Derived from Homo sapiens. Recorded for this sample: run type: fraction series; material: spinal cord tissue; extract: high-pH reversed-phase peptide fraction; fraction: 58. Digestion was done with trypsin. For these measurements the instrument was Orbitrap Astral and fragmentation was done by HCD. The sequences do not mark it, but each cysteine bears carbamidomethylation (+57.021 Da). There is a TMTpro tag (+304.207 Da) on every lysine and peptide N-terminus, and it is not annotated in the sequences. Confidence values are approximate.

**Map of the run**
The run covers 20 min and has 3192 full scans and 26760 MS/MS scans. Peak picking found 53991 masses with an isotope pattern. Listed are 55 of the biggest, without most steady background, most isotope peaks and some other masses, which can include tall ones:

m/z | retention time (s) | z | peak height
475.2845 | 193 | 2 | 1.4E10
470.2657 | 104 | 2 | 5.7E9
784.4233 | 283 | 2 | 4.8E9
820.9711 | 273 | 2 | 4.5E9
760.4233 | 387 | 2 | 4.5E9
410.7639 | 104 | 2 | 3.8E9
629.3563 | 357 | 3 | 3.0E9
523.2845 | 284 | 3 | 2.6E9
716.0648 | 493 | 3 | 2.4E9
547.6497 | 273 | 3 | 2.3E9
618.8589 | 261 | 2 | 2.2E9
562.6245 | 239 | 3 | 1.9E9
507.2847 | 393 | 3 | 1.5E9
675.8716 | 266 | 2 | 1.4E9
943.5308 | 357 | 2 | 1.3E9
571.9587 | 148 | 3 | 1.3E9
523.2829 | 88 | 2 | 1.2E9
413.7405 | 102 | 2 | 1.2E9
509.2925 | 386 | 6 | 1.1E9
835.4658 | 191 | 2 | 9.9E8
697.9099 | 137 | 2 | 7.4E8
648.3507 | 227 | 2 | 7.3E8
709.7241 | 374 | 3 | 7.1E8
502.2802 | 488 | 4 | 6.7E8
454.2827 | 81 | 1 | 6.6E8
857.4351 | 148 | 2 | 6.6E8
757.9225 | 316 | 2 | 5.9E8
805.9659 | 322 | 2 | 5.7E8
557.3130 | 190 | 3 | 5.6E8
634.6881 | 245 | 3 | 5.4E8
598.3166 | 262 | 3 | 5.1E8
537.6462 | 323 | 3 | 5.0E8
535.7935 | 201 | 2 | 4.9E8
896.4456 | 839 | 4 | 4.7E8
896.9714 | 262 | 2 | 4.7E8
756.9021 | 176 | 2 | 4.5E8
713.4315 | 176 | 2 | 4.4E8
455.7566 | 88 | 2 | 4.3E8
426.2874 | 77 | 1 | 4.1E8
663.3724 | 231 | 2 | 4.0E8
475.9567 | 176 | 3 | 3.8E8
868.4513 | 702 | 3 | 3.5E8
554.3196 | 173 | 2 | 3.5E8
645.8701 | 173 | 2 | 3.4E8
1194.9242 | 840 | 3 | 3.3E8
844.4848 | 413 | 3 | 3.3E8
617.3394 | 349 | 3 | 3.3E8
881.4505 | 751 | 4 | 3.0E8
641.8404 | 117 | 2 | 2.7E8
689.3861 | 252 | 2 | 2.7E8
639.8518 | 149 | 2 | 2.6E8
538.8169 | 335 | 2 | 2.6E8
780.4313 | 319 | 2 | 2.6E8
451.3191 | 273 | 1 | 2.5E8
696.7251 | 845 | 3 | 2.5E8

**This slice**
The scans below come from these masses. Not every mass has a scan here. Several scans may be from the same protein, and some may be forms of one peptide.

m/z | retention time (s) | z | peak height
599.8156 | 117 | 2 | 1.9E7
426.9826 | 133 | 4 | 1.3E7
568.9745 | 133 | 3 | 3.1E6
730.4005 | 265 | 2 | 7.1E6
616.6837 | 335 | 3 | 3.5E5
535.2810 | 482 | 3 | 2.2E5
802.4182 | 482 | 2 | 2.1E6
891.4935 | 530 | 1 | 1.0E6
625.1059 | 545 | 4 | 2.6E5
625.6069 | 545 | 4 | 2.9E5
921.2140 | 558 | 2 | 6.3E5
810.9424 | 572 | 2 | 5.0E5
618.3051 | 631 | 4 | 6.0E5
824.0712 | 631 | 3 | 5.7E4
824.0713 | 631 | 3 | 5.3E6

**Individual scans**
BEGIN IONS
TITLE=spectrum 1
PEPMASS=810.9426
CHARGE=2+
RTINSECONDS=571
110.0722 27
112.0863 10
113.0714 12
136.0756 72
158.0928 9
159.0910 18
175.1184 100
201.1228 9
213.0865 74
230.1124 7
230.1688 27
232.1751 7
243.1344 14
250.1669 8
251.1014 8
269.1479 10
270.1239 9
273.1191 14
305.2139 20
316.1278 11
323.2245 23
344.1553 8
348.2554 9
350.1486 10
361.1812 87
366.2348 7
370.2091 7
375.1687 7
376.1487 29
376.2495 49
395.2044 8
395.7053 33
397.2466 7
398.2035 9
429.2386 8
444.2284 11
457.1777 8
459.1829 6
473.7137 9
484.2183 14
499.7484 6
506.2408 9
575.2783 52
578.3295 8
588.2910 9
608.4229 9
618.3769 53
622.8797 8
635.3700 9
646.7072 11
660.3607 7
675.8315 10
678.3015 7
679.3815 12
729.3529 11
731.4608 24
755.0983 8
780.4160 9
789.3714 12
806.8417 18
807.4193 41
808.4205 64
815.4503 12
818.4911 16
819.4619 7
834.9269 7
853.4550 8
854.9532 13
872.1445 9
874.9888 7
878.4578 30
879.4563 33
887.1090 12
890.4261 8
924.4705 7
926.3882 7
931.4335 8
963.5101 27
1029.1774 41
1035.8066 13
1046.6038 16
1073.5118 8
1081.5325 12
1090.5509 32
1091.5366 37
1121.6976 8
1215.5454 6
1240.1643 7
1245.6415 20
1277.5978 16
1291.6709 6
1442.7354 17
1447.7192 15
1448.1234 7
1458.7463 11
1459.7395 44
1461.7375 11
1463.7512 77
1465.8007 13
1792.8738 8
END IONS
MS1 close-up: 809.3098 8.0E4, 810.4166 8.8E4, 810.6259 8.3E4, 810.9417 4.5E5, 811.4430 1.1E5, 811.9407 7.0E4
Peak assignments: 175.12 (y1 +R); 361.18 (y3 +AD); 575.28 (y5 +VD); 890.43 (y8 +SLD); 1245.64 (y11 +IEI); 376.25 (b1 +A); 618.38 (b3 +IE); 731.46 (b4 +I); 818.49 (b5 +S); 1046.60 (b7 +LD); 158.09 (y1-NH3); 273.12 (y2-NH3); 344.16 (y3-NH3); 459.18 (y4-NH3); 348.26 (a1); 112.09 (Imm-R-NH3); 305.21 (cleaved tag)
Call: AIEISLDVDADR [0.99]
Source protein: Protein-arginine deiminase type-2 (PADI2, Q9Y2J8)

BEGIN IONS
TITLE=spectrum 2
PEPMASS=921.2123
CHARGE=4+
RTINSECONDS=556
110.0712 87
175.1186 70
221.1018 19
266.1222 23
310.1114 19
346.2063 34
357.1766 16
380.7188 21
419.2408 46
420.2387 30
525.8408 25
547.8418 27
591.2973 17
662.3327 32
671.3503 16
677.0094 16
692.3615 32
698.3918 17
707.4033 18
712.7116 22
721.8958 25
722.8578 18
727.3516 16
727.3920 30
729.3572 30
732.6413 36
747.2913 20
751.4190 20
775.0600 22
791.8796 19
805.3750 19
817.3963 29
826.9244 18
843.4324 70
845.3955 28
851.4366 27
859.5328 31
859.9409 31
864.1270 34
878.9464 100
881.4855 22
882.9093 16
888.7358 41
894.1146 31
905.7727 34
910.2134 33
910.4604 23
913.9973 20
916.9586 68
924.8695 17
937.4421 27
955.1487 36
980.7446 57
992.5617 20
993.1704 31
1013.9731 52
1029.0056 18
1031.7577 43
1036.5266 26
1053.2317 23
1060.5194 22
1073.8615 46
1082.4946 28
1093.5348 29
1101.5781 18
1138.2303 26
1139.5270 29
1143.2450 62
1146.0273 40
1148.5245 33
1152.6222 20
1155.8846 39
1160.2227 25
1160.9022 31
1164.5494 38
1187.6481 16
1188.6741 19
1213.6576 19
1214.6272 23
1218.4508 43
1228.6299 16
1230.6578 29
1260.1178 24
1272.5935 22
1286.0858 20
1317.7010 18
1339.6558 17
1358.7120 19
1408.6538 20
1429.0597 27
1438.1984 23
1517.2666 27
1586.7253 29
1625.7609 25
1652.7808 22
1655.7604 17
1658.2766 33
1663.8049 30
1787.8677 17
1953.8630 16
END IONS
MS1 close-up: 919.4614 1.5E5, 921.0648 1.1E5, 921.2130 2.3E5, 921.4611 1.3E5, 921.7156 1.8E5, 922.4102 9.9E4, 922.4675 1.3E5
Peak assignments: 175.12 (y1 +R); 419.24 (y3 +LM); 662.33 (y5 +QD); 1230.66 (y10); 1358.71 (y11 +Q); 420.24 (b1 +D); 547.84 (b4^2+ +KLE); 843.43 (b9^2+); 878.95 (b10^2+ +A); 1029.01 (b12^2+ +YH); 1093.53 (b13^2+ +E); 729.36 (b13^3+); 955.15 (b19^3+); 1213.66 (y10-NH3); 671.35 (y11-NH3^2+); 357.18 (int QDL); 110.07 (Imm-H)
Call: DKLESEMEDAYHEHQAN(+0.98)LLRQDLMR as its M+1 isotope [0.60]; else DKLESEMEDAYHEHQ(+0.98)ANLLRQDLMR as its M+1 isotope [0.05]; else DKLESEMEDAYHEHQANLLRQ(+0.98)DLMR as its M+1 isotope [0.05]
Source protein: Splicing factor, proline- and glutamine-rich (SFPQ, P23246), if the peptide is right

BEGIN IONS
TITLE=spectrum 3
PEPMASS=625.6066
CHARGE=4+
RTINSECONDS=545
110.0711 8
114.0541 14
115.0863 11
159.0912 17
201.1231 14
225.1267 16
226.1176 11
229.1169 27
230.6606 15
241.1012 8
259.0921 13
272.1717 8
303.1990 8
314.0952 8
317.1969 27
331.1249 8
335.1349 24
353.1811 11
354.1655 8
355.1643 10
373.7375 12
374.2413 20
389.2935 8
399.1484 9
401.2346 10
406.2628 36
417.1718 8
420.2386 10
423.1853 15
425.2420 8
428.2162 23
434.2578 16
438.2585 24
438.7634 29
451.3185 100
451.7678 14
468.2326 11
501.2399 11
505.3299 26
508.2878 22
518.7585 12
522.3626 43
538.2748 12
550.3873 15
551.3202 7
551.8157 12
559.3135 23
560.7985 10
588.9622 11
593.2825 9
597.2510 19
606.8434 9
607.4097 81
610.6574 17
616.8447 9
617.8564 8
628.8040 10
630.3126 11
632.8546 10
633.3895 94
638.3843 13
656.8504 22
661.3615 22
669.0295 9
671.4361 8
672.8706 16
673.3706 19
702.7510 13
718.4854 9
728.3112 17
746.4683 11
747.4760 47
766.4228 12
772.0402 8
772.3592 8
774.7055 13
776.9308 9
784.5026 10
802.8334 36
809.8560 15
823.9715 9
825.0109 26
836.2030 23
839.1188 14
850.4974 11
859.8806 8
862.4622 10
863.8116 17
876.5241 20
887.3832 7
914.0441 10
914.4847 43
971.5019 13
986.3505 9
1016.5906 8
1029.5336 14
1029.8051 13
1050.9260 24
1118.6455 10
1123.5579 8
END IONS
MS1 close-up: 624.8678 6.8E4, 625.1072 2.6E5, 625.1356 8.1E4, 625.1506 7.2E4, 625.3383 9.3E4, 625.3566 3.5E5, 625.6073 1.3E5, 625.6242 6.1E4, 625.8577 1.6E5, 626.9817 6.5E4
Peak assignments: 451.32 (y1 +K); 550.39 (y2 +V); 607.41 (y3 +G); 406.26 (b1 +T); 505.33 (b2 +V); 633.39 (b3 +Q); 746.47 (b4 +I); 747.48 (b4 isotope)
Call: TVQIEASTVEIEERGVK as its M+3 isotope [0.70]
Source protein: Septin-2 (SEPTIN2, Q15019), if the peptide is right

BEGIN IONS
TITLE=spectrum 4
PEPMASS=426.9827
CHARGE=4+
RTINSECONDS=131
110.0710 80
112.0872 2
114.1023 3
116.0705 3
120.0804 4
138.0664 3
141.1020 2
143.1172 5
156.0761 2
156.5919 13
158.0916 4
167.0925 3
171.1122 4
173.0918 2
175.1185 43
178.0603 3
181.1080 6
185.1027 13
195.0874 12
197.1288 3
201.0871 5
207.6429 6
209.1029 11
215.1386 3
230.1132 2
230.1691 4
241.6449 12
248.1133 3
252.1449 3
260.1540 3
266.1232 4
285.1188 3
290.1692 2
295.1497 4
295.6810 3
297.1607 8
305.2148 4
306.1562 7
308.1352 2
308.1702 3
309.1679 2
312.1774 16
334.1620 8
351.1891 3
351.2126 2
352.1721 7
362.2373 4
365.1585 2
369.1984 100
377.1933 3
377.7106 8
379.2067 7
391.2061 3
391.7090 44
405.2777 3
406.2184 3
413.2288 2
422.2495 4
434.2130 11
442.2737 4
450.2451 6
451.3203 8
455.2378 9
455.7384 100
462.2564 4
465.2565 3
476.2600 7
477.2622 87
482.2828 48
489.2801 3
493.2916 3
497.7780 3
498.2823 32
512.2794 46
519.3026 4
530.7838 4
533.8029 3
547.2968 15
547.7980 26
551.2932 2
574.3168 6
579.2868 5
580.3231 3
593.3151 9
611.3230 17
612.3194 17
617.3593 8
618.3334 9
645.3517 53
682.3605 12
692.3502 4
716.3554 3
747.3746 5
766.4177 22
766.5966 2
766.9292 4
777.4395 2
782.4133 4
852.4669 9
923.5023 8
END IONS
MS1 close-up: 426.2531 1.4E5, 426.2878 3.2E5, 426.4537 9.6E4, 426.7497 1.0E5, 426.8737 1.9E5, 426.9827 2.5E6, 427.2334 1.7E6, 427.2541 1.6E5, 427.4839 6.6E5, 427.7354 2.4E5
Peak assignments: 175.12 (y1 +R); 312.18 (y2 +H); 156.59 (y2^2+); 369.20 (y3 +G); 185.10 (y3^2+); 482.28 (y4 +L); 241.64 (y4^2+); 611.32 (y5 +E); 682.36 (y6 +A); 852.47 (y8 +GL); 923.50 (y9 +A); 462.26 (y9^2+); 530.78 (y10^2+ +H); 362.24 (b1 +G); 477.26 (b2 +D); 574.32 (b3 +P); 645.35 (b4 +A); 782.41 (b5 +H); 391.71 (b5^2+); 455.74 (b7^2+ +AG); 512.28 (b8^2+ +L); 547.80 (b9^2+ +A); 612.32 (b10^2+ +E); 158.09 (y1-NH3); 295.15 (y2-NH3); 351.19 (y3-H2O); 352.17 (y3-NH3); 465.26 (y4-NH3); 593.32 (y5-H2O); 297.16 (y5-H2O^2+); 777.44 (y7-H2O); 617.36 (a4); 143.12 (int GL-CO); 167.09 (int GH-CO); 171.11 (int GL); 173.09 (int AE-CO); 181.11 (int AH-CO); 195.09 (int GH); 201.09 (int AE); 209.10 (int AH); 266.12 (int HAG); 306.16 (int PAH); 308.17 (int LGH); 377.19 (int PAHA); 379.21 (int HAGL); 434.21 (int PAHAG); 547.30 (int PAHAGL); 110.07 (Imm-H); 112.09 (Imm-R-NH3); 305.21 (cleaved tag)
Call: GDPAHAGLAELGHR [0.99]
Source protein: Pre-B-cell leukemia transcription factor-interacting protein 1 (PBXIP1, Q96AQ6)

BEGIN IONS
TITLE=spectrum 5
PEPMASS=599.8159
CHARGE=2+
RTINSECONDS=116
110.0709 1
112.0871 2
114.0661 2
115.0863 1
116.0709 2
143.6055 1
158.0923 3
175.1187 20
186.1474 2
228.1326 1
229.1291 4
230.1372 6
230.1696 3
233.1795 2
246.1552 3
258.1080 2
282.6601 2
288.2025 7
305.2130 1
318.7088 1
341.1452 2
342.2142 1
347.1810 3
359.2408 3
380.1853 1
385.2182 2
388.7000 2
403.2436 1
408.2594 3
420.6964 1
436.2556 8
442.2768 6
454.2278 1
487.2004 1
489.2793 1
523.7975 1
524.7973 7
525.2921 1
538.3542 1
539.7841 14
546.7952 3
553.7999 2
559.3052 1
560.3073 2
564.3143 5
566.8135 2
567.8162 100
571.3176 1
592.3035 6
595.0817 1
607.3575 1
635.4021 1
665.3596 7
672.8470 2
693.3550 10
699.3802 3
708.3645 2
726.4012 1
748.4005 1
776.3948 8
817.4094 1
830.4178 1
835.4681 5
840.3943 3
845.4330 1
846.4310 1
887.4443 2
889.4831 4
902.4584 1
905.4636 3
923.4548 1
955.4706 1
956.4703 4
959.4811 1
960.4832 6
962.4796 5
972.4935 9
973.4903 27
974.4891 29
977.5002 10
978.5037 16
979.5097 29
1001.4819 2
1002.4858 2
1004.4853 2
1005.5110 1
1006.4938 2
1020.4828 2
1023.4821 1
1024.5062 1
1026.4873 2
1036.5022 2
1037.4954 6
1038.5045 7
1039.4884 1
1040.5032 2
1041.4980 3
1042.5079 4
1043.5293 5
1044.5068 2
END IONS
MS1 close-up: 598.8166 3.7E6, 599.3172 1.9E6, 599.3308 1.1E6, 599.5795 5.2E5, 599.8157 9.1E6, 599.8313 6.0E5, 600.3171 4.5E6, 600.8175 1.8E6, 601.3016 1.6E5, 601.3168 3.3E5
Peak assignments: 175.12 (y1 +R); 246.16 (y2 +A); 359.24 (y3 +I); 436.26 (b1 +M); 564.31 (b2 +Q); 693.36 (b3 +E); 840.39 (b4 +M(+15.99)); 1024.51 (b6 +IA); 158.09 (y1-NH3); 229.13 (y2-NH3); 342.21 (y3-NH3); 442.28 (y4-CH4SO); 571.32 (y5-CH4SO); 699.38 (y6-CH4SO); 776.39 (b4-CH4SO); 889.48 (b5-CH4SO); 1006.49 (b6-H2O); 408.26 (a1); 665.36 (a3); 567.82 (prec-CH4SO^2+); 112.09 (Imm-R-NH3); 305.21 (cleaved tag)
Call: MQEM(+15.99)IAR [0.90]
Source protein: Septin-2 (SEPTIN2, Q15019)

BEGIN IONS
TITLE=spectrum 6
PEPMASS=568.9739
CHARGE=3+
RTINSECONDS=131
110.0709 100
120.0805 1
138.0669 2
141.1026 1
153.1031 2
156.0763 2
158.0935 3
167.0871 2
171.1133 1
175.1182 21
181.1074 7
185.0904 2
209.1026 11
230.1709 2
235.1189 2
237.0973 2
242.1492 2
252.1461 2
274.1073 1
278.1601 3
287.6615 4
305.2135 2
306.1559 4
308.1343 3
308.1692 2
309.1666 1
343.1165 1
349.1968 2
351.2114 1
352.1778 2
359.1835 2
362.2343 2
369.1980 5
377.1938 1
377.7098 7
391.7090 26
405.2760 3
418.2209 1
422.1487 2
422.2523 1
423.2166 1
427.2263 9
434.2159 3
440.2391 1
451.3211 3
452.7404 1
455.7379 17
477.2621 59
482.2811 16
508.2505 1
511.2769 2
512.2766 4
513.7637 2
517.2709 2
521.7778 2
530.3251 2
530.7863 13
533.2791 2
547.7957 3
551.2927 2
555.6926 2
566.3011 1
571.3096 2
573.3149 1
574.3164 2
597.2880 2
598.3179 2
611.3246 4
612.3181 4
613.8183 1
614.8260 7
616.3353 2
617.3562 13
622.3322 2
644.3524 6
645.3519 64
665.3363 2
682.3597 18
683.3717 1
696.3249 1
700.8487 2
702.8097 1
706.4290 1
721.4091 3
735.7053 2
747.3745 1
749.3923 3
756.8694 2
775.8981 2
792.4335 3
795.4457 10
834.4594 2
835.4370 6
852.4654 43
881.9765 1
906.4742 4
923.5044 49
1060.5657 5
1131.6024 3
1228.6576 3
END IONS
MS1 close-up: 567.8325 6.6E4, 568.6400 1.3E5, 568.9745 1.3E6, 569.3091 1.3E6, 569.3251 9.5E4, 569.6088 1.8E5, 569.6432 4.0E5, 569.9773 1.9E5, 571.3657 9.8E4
Same neutral mass as scan 4, at another charge and at about the same time. Shared peaks include that scan's y1, y3, y4, y5, y6, y8, y9 and y10^2+.
Peak assignments: 175.12 (y1 +R); 369.20 (y3 +GH); 482.28 (y4 +L); 611.32 (y5 +E); 682.36 (y6 +A); 795.45 (y7 +L); 852.47 (y8 +G); 923.50 (y9 +A); 1060.57 (y10 +H); 530.79 (y10^2+); 1131.60 (y11 +A); 566.30 (y11^2+); 1228.66 (y12 +P); 614.83 (y12^2+); 362.23 (b1 +G); 477.26 (b2 +D); 574.32 (b3 +P); 645.35 (b4 +A); 391.71 (b5^2+ +H); 427.23 (b6^2+ +A); 455.74 (b7^2+ +G); 512.28 (b8^2+ +L); 547.80 (b9^2+ +A); 612.32 (b10^2+ +E); 158.09 (y1-NH3); 665.34 (y6-NH3); 834.46 (y8-H2O); 906.47 (y9-NH3); 521.78 (y10-H2O^2+); 835.44 (b6-H2O); 418.22 (b6-H2O^2+); 617.36 (a4); 171.11 (int GL); 181.11 (int AH-CO); 209.10 (int AH); 242.15 (int AGL); 306.16 (int PAH); 308.17 (int LGH); 377.19 (int PAHA); 434.22 (int PAHAG); 110.07 (Imm-H); 305.21 (cleaved tag)
Call: GDPAHAGLAELGHR [0.99]
Source protein: Pre-B-cell leukemia transcription factor-interacting protein 1 (PBXIP1, Q96AQ6)

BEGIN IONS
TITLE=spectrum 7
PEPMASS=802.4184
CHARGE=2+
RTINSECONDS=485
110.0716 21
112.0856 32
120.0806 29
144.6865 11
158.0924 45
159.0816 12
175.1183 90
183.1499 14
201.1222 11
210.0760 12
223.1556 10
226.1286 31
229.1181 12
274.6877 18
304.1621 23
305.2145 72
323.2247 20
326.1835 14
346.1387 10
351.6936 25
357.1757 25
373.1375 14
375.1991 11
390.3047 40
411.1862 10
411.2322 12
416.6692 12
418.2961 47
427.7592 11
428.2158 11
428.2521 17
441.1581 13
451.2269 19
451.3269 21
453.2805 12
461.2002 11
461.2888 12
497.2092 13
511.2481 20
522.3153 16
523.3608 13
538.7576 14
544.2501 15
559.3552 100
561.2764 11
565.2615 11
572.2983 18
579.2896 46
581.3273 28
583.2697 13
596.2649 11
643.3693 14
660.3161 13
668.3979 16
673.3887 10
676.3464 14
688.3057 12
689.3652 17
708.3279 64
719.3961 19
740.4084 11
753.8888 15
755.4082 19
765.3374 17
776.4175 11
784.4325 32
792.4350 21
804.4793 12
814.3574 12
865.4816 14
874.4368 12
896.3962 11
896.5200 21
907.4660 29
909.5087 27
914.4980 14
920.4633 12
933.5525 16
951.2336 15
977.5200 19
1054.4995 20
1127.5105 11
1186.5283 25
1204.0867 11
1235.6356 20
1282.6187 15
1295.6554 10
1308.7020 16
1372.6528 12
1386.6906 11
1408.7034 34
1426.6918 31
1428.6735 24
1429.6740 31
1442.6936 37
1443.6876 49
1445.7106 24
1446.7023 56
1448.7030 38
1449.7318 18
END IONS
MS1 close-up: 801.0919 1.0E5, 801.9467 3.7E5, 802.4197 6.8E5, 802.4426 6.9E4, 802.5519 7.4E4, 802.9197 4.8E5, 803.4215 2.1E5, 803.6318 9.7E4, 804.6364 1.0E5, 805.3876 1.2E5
Peak assignments: 175.12 (y1 +R); 304.16 (y2 +E); 451.23 (y3 +F); 579.29 (y4 +Q); 708.33 (y5 +E); 1186.53 (y9); 418.30 (b1 +I); 668.40 (b3 +SY); 896.52 (b5 +ID); 158.09 (y1-NH3); 561.28 (y4-H2O); 390.30 (a1); 112.09 (Imm-R-NH3); 120.08 (Imm-F); 305.21 (cleaved tag)
Call: ISYIDEQFER [0.99]
Source protein: Septin-2 (SEPTIN2, Q15019)

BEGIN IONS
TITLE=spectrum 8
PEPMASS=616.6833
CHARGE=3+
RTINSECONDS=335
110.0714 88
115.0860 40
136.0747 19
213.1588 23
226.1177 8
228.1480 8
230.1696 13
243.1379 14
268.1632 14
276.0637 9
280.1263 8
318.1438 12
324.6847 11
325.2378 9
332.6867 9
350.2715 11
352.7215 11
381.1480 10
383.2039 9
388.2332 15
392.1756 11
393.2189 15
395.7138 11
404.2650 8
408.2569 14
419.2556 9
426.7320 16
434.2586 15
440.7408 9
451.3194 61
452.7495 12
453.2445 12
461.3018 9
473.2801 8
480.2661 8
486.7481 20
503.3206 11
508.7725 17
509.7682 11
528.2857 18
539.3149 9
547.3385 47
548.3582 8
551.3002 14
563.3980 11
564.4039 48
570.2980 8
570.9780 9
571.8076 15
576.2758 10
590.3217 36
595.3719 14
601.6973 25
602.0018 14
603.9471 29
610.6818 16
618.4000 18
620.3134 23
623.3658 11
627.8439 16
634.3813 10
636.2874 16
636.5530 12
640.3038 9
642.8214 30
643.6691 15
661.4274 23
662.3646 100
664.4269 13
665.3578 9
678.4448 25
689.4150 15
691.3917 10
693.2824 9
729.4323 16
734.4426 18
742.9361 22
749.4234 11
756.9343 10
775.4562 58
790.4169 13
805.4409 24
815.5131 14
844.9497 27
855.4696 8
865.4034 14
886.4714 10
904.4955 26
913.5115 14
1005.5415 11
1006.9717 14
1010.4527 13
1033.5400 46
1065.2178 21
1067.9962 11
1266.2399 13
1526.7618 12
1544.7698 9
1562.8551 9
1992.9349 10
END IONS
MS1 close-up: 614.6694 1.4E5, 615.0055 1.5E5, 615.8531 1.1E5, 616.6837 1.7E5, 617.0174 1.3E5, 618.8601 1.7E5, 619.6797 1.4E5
Peak assignments: 451.32 (y1 +K); 564.40 (y2 +I); 678.44 (y3 +N); 815.51 (y4 +H); 408.26 (y4^2+); 662.36 (b3 +LDE); 775.46 (b4 +I); 904.50 (b5 +E); 1033.54 (b6 +E); 642.82 (b8^2+ +HN); 661.43 (y3-NH3); 528.29 (y6-H2O^2+); 886.47 (b5-H2O); 634.38 (a3); 1005.54 (a6); 610.68 (prec-H2O^3+); 110.07 (Imm-H)
Call: LDEIEEHNIK [0.95]
Source protein: Septin-2 (SEPTIN2, Q15019)

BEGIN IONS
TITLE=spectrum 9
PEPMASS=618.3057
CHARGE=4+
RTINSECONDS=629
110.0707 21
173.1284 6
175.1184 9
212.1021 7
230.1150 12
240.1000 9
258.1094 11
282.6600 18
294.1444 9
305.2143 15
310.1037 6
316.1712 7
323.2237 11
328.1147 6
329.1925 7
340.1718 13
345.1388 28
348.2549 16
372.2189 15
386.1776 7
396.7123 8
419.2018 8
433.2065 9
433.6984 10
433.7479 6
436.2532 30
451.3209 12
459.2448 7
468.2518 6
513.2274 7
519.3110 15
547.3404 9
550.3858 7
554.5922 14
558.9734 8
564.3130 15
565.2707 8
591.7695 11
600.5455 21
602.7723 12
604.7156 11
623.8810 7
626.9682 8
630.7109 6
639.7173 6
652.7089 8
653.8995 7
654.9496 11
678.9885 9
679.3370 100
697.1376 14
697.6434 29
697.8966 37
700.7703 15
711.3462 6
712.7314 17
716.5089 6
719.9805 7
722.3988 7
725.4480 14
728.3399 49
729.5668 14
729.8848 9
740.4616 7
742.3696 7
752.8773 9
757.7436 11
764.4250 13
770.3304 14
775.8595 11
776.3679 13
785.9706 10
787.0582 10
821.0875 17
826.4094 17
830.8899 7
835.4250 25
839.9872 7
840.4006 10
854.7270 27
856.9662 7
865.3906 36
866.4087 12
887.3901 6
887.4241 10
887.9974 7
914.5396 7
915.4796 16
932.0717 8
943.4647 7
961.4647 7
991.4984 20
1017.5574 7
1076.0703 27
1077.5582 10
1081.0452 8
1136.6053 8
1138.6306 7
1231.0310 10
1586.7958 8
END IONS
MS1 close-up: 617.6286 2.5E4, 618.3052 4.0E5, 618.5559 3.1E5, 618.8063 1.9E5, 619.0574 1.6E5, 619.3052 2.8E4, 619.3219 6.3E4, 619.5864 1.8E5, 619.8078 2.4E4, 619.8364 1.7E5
Peak assignments: 175.12 (y1 +R); 565.27 (y4 +ENF); 728.34 (y5 +Y); 865.39 (y6 +H); 433.21 (y6^2+); 711.35 (y11^2+); 775.86 (y12^2+ +E); 678.99 (y16^3+); 436.25 (b1 +M); 564.31 (b2 +Q); 679.34 (b3 +D); 419.20 (y3-NH3); 961.46 (y7-NH3); 602.77 (y9-NH3^2+); 830.89 (y13-H2O^2+); 887.42 (y14-H2O^2+); 345.14 (int TQD); 110.07 (Imm-H); 305.21 (cleaved tag); 776.37 (y12^2+ isotope)
Call: MQDLQEVTQDLHYENFR [0.99]
Source protein: Septin-2 (SEPTIN2, Q15019)

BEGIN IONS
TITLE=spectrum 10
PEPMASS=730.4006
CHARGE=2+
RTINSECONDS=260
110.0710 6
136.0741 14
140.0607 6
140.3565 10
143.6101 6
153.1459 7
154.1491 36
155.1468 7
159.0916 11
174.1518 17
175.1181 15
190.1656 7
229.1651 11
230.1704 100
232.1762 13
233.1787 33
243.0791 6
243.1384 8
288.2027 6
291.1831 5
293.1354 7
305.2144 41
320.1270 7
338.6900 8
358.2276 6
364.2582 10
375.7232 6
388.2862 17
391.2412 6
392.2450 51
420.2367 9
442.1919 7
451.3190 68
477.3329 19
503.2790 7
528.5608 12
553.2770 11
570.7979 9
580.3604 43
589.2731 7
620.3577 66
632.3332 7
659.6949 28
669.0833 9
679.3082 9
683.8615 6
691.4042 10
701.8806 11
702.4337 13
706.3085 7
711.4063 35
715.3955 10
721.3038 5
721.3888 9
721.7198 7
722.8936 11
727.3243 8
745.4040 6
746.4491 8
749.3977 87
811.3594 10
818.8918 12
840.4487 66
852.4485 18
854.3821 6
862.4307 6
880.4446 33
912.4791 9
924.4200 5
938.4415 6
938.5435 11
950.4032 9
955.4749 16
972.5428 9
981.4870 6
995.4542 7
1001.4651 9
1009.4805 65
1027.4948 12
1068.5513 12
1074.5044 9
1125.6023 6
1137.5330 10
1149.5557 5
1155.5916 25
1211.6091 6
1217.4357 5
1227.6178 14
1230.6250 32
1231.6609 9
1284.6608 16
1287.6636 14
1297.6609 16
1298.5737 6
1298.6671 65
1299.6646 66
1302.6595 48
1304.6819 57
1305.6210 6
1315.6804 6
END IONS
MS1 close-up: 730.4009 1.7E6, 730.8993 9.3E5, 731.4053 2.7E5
Peak assignments: 451.32 (y1 +K); 580.36 (y2 +E); 711.41 (y3 +M); 840.45 (y4 +E); 955.47 (y5 +D); 1068.55 (y6 +L); 392.25 (b1 +S); 620.36 (b3 +LD); 749.40 (b4 +E); 880.44 (b5 +M); 1009.48 (b6 +E); 938.44 (y5-NH3); 862.43 (b5-H2O); 477.33 (a2); 852.45 (a5); 981.49 (a6); 721.39 (prec-H2O^2+); 305.21 (cleaved tag)
Call: SLDEMEK [0.98]
Source protein: Splicing factor, proline- and glutamine-rich (SFPQ, P23246)

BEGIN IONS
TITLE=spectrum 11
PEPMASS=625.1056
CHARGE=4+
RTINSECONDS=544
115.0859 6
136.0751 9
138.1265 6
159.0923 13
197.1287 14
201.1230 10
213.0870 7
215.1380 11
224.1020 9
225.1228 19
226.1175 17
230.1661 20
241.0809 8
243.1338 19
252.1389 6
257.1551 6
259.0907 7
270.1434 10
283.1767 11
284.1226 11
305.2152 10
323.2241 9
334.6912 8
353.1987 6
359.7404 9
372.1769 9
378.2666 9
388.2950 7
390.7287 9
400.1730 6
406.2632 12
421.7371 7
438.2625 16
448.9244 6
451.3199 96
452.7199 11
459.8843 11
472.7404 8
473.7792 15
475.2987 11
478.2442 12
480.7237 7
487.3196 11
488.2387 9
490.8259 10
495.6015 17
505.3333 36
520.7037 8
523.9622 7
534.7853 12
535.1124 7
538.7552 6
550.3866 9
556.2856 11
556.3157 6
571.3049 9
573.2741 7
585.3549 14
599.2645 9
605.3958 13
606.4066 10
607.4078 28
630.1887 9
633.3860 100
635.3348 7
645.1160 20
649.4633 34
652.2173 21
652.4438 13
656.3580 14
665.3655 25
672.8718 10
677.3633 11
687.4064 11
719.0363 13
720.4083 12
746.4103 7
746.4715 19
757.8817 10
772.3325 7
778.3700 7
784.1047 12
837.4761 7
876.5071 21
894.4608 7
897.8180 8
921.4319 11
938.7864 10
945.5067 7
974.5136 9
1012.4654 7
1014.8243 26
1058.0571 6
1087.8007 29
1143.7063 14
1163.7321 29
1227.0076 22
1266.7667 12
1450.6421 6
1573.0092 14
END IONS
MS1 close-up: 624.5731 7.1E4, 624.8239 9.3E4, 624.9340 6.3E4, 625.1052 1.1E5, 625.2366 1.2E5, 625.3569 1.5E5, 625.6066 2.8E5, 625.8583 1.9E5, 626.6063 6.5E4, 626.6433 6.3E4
Peak assignments: 451.32 (y1 +K); 550.39 (y2 +V); 607.41 (y3 +G); 406.26 (b1 +T); 505.33 (b2 +V); 633.39 (b3 +Q); 746.47 (b4 +I); 945.51 (b14^2+); 438.26 (y5-NH3^2+); 487.32 (b2-H2O); 378.27 (a1); 605.40 (a3); 372.18 (int EIE); 305.22 (cleaved tag)
Call: TVQIEASTVEIEERGVK as its M+1 isotope [0.75]
Source protein: Septin-2 (SEPTIN2, Q15019), if the peptide is right

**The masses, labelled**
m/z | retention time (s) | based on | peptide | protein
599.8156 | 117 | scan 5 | MQEM(+15.99)IAR | SEPTIN2
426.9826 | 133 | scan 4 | GDPAHAGLAELGHR | PBXIP1
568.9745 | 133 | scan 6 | GDPAHAGLAELGHR | PBXIP1
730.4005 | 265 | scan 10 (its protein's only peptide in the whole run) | SLDEMEK | SFPQ (rests on one peptide)
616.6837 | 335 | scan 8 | LDEIEEHNIK | SEPTIN2
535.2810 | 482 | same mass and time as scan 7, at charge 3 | ISYIDEQFER | SEPTIN2
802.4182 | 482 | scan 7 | ISYIDEQFER | SEPTIN2
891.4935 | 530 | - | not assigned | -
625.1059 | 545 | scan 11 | TVQIEASTVEIEERGVK as its M+1 isotope (uncertain) | SEPTIN2, if the peptide is right
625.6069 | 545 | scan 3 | TVQIEASTVEIEERGVK as its M+3 isotope (uncertain) | SEPTIN2, if the peptide is right
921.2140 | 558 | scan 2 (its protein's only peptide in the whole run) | DKLESEMEDAYHEHQAN(+0.98)LLRQDLMR as its M+1 isotope (uncertain) | SFPQ, if the peptide is right (rests on one peptide)
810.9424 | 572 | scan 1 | AIEISLDVDADR | PADI2
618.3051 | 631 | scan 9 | MQDLQEVTQDLHYENFR | SEPTIN2
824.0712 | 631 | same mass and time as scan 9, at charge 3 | MQDLQEVTQDLHYENFR | SEPTIN2
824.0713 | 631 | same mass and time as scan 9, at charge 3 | MQDLQEVTQDLHYENFR | SEPTIN2

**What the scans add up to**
- Scans 5, 7, 8 and 9: 4 peptides of Septin-2 (SEPTIN2, Q15019). These scans cover residues 119-128, 200-209, 284-300 and 332-338 of its 361 residues. Scans 3 and 11 may belong here too.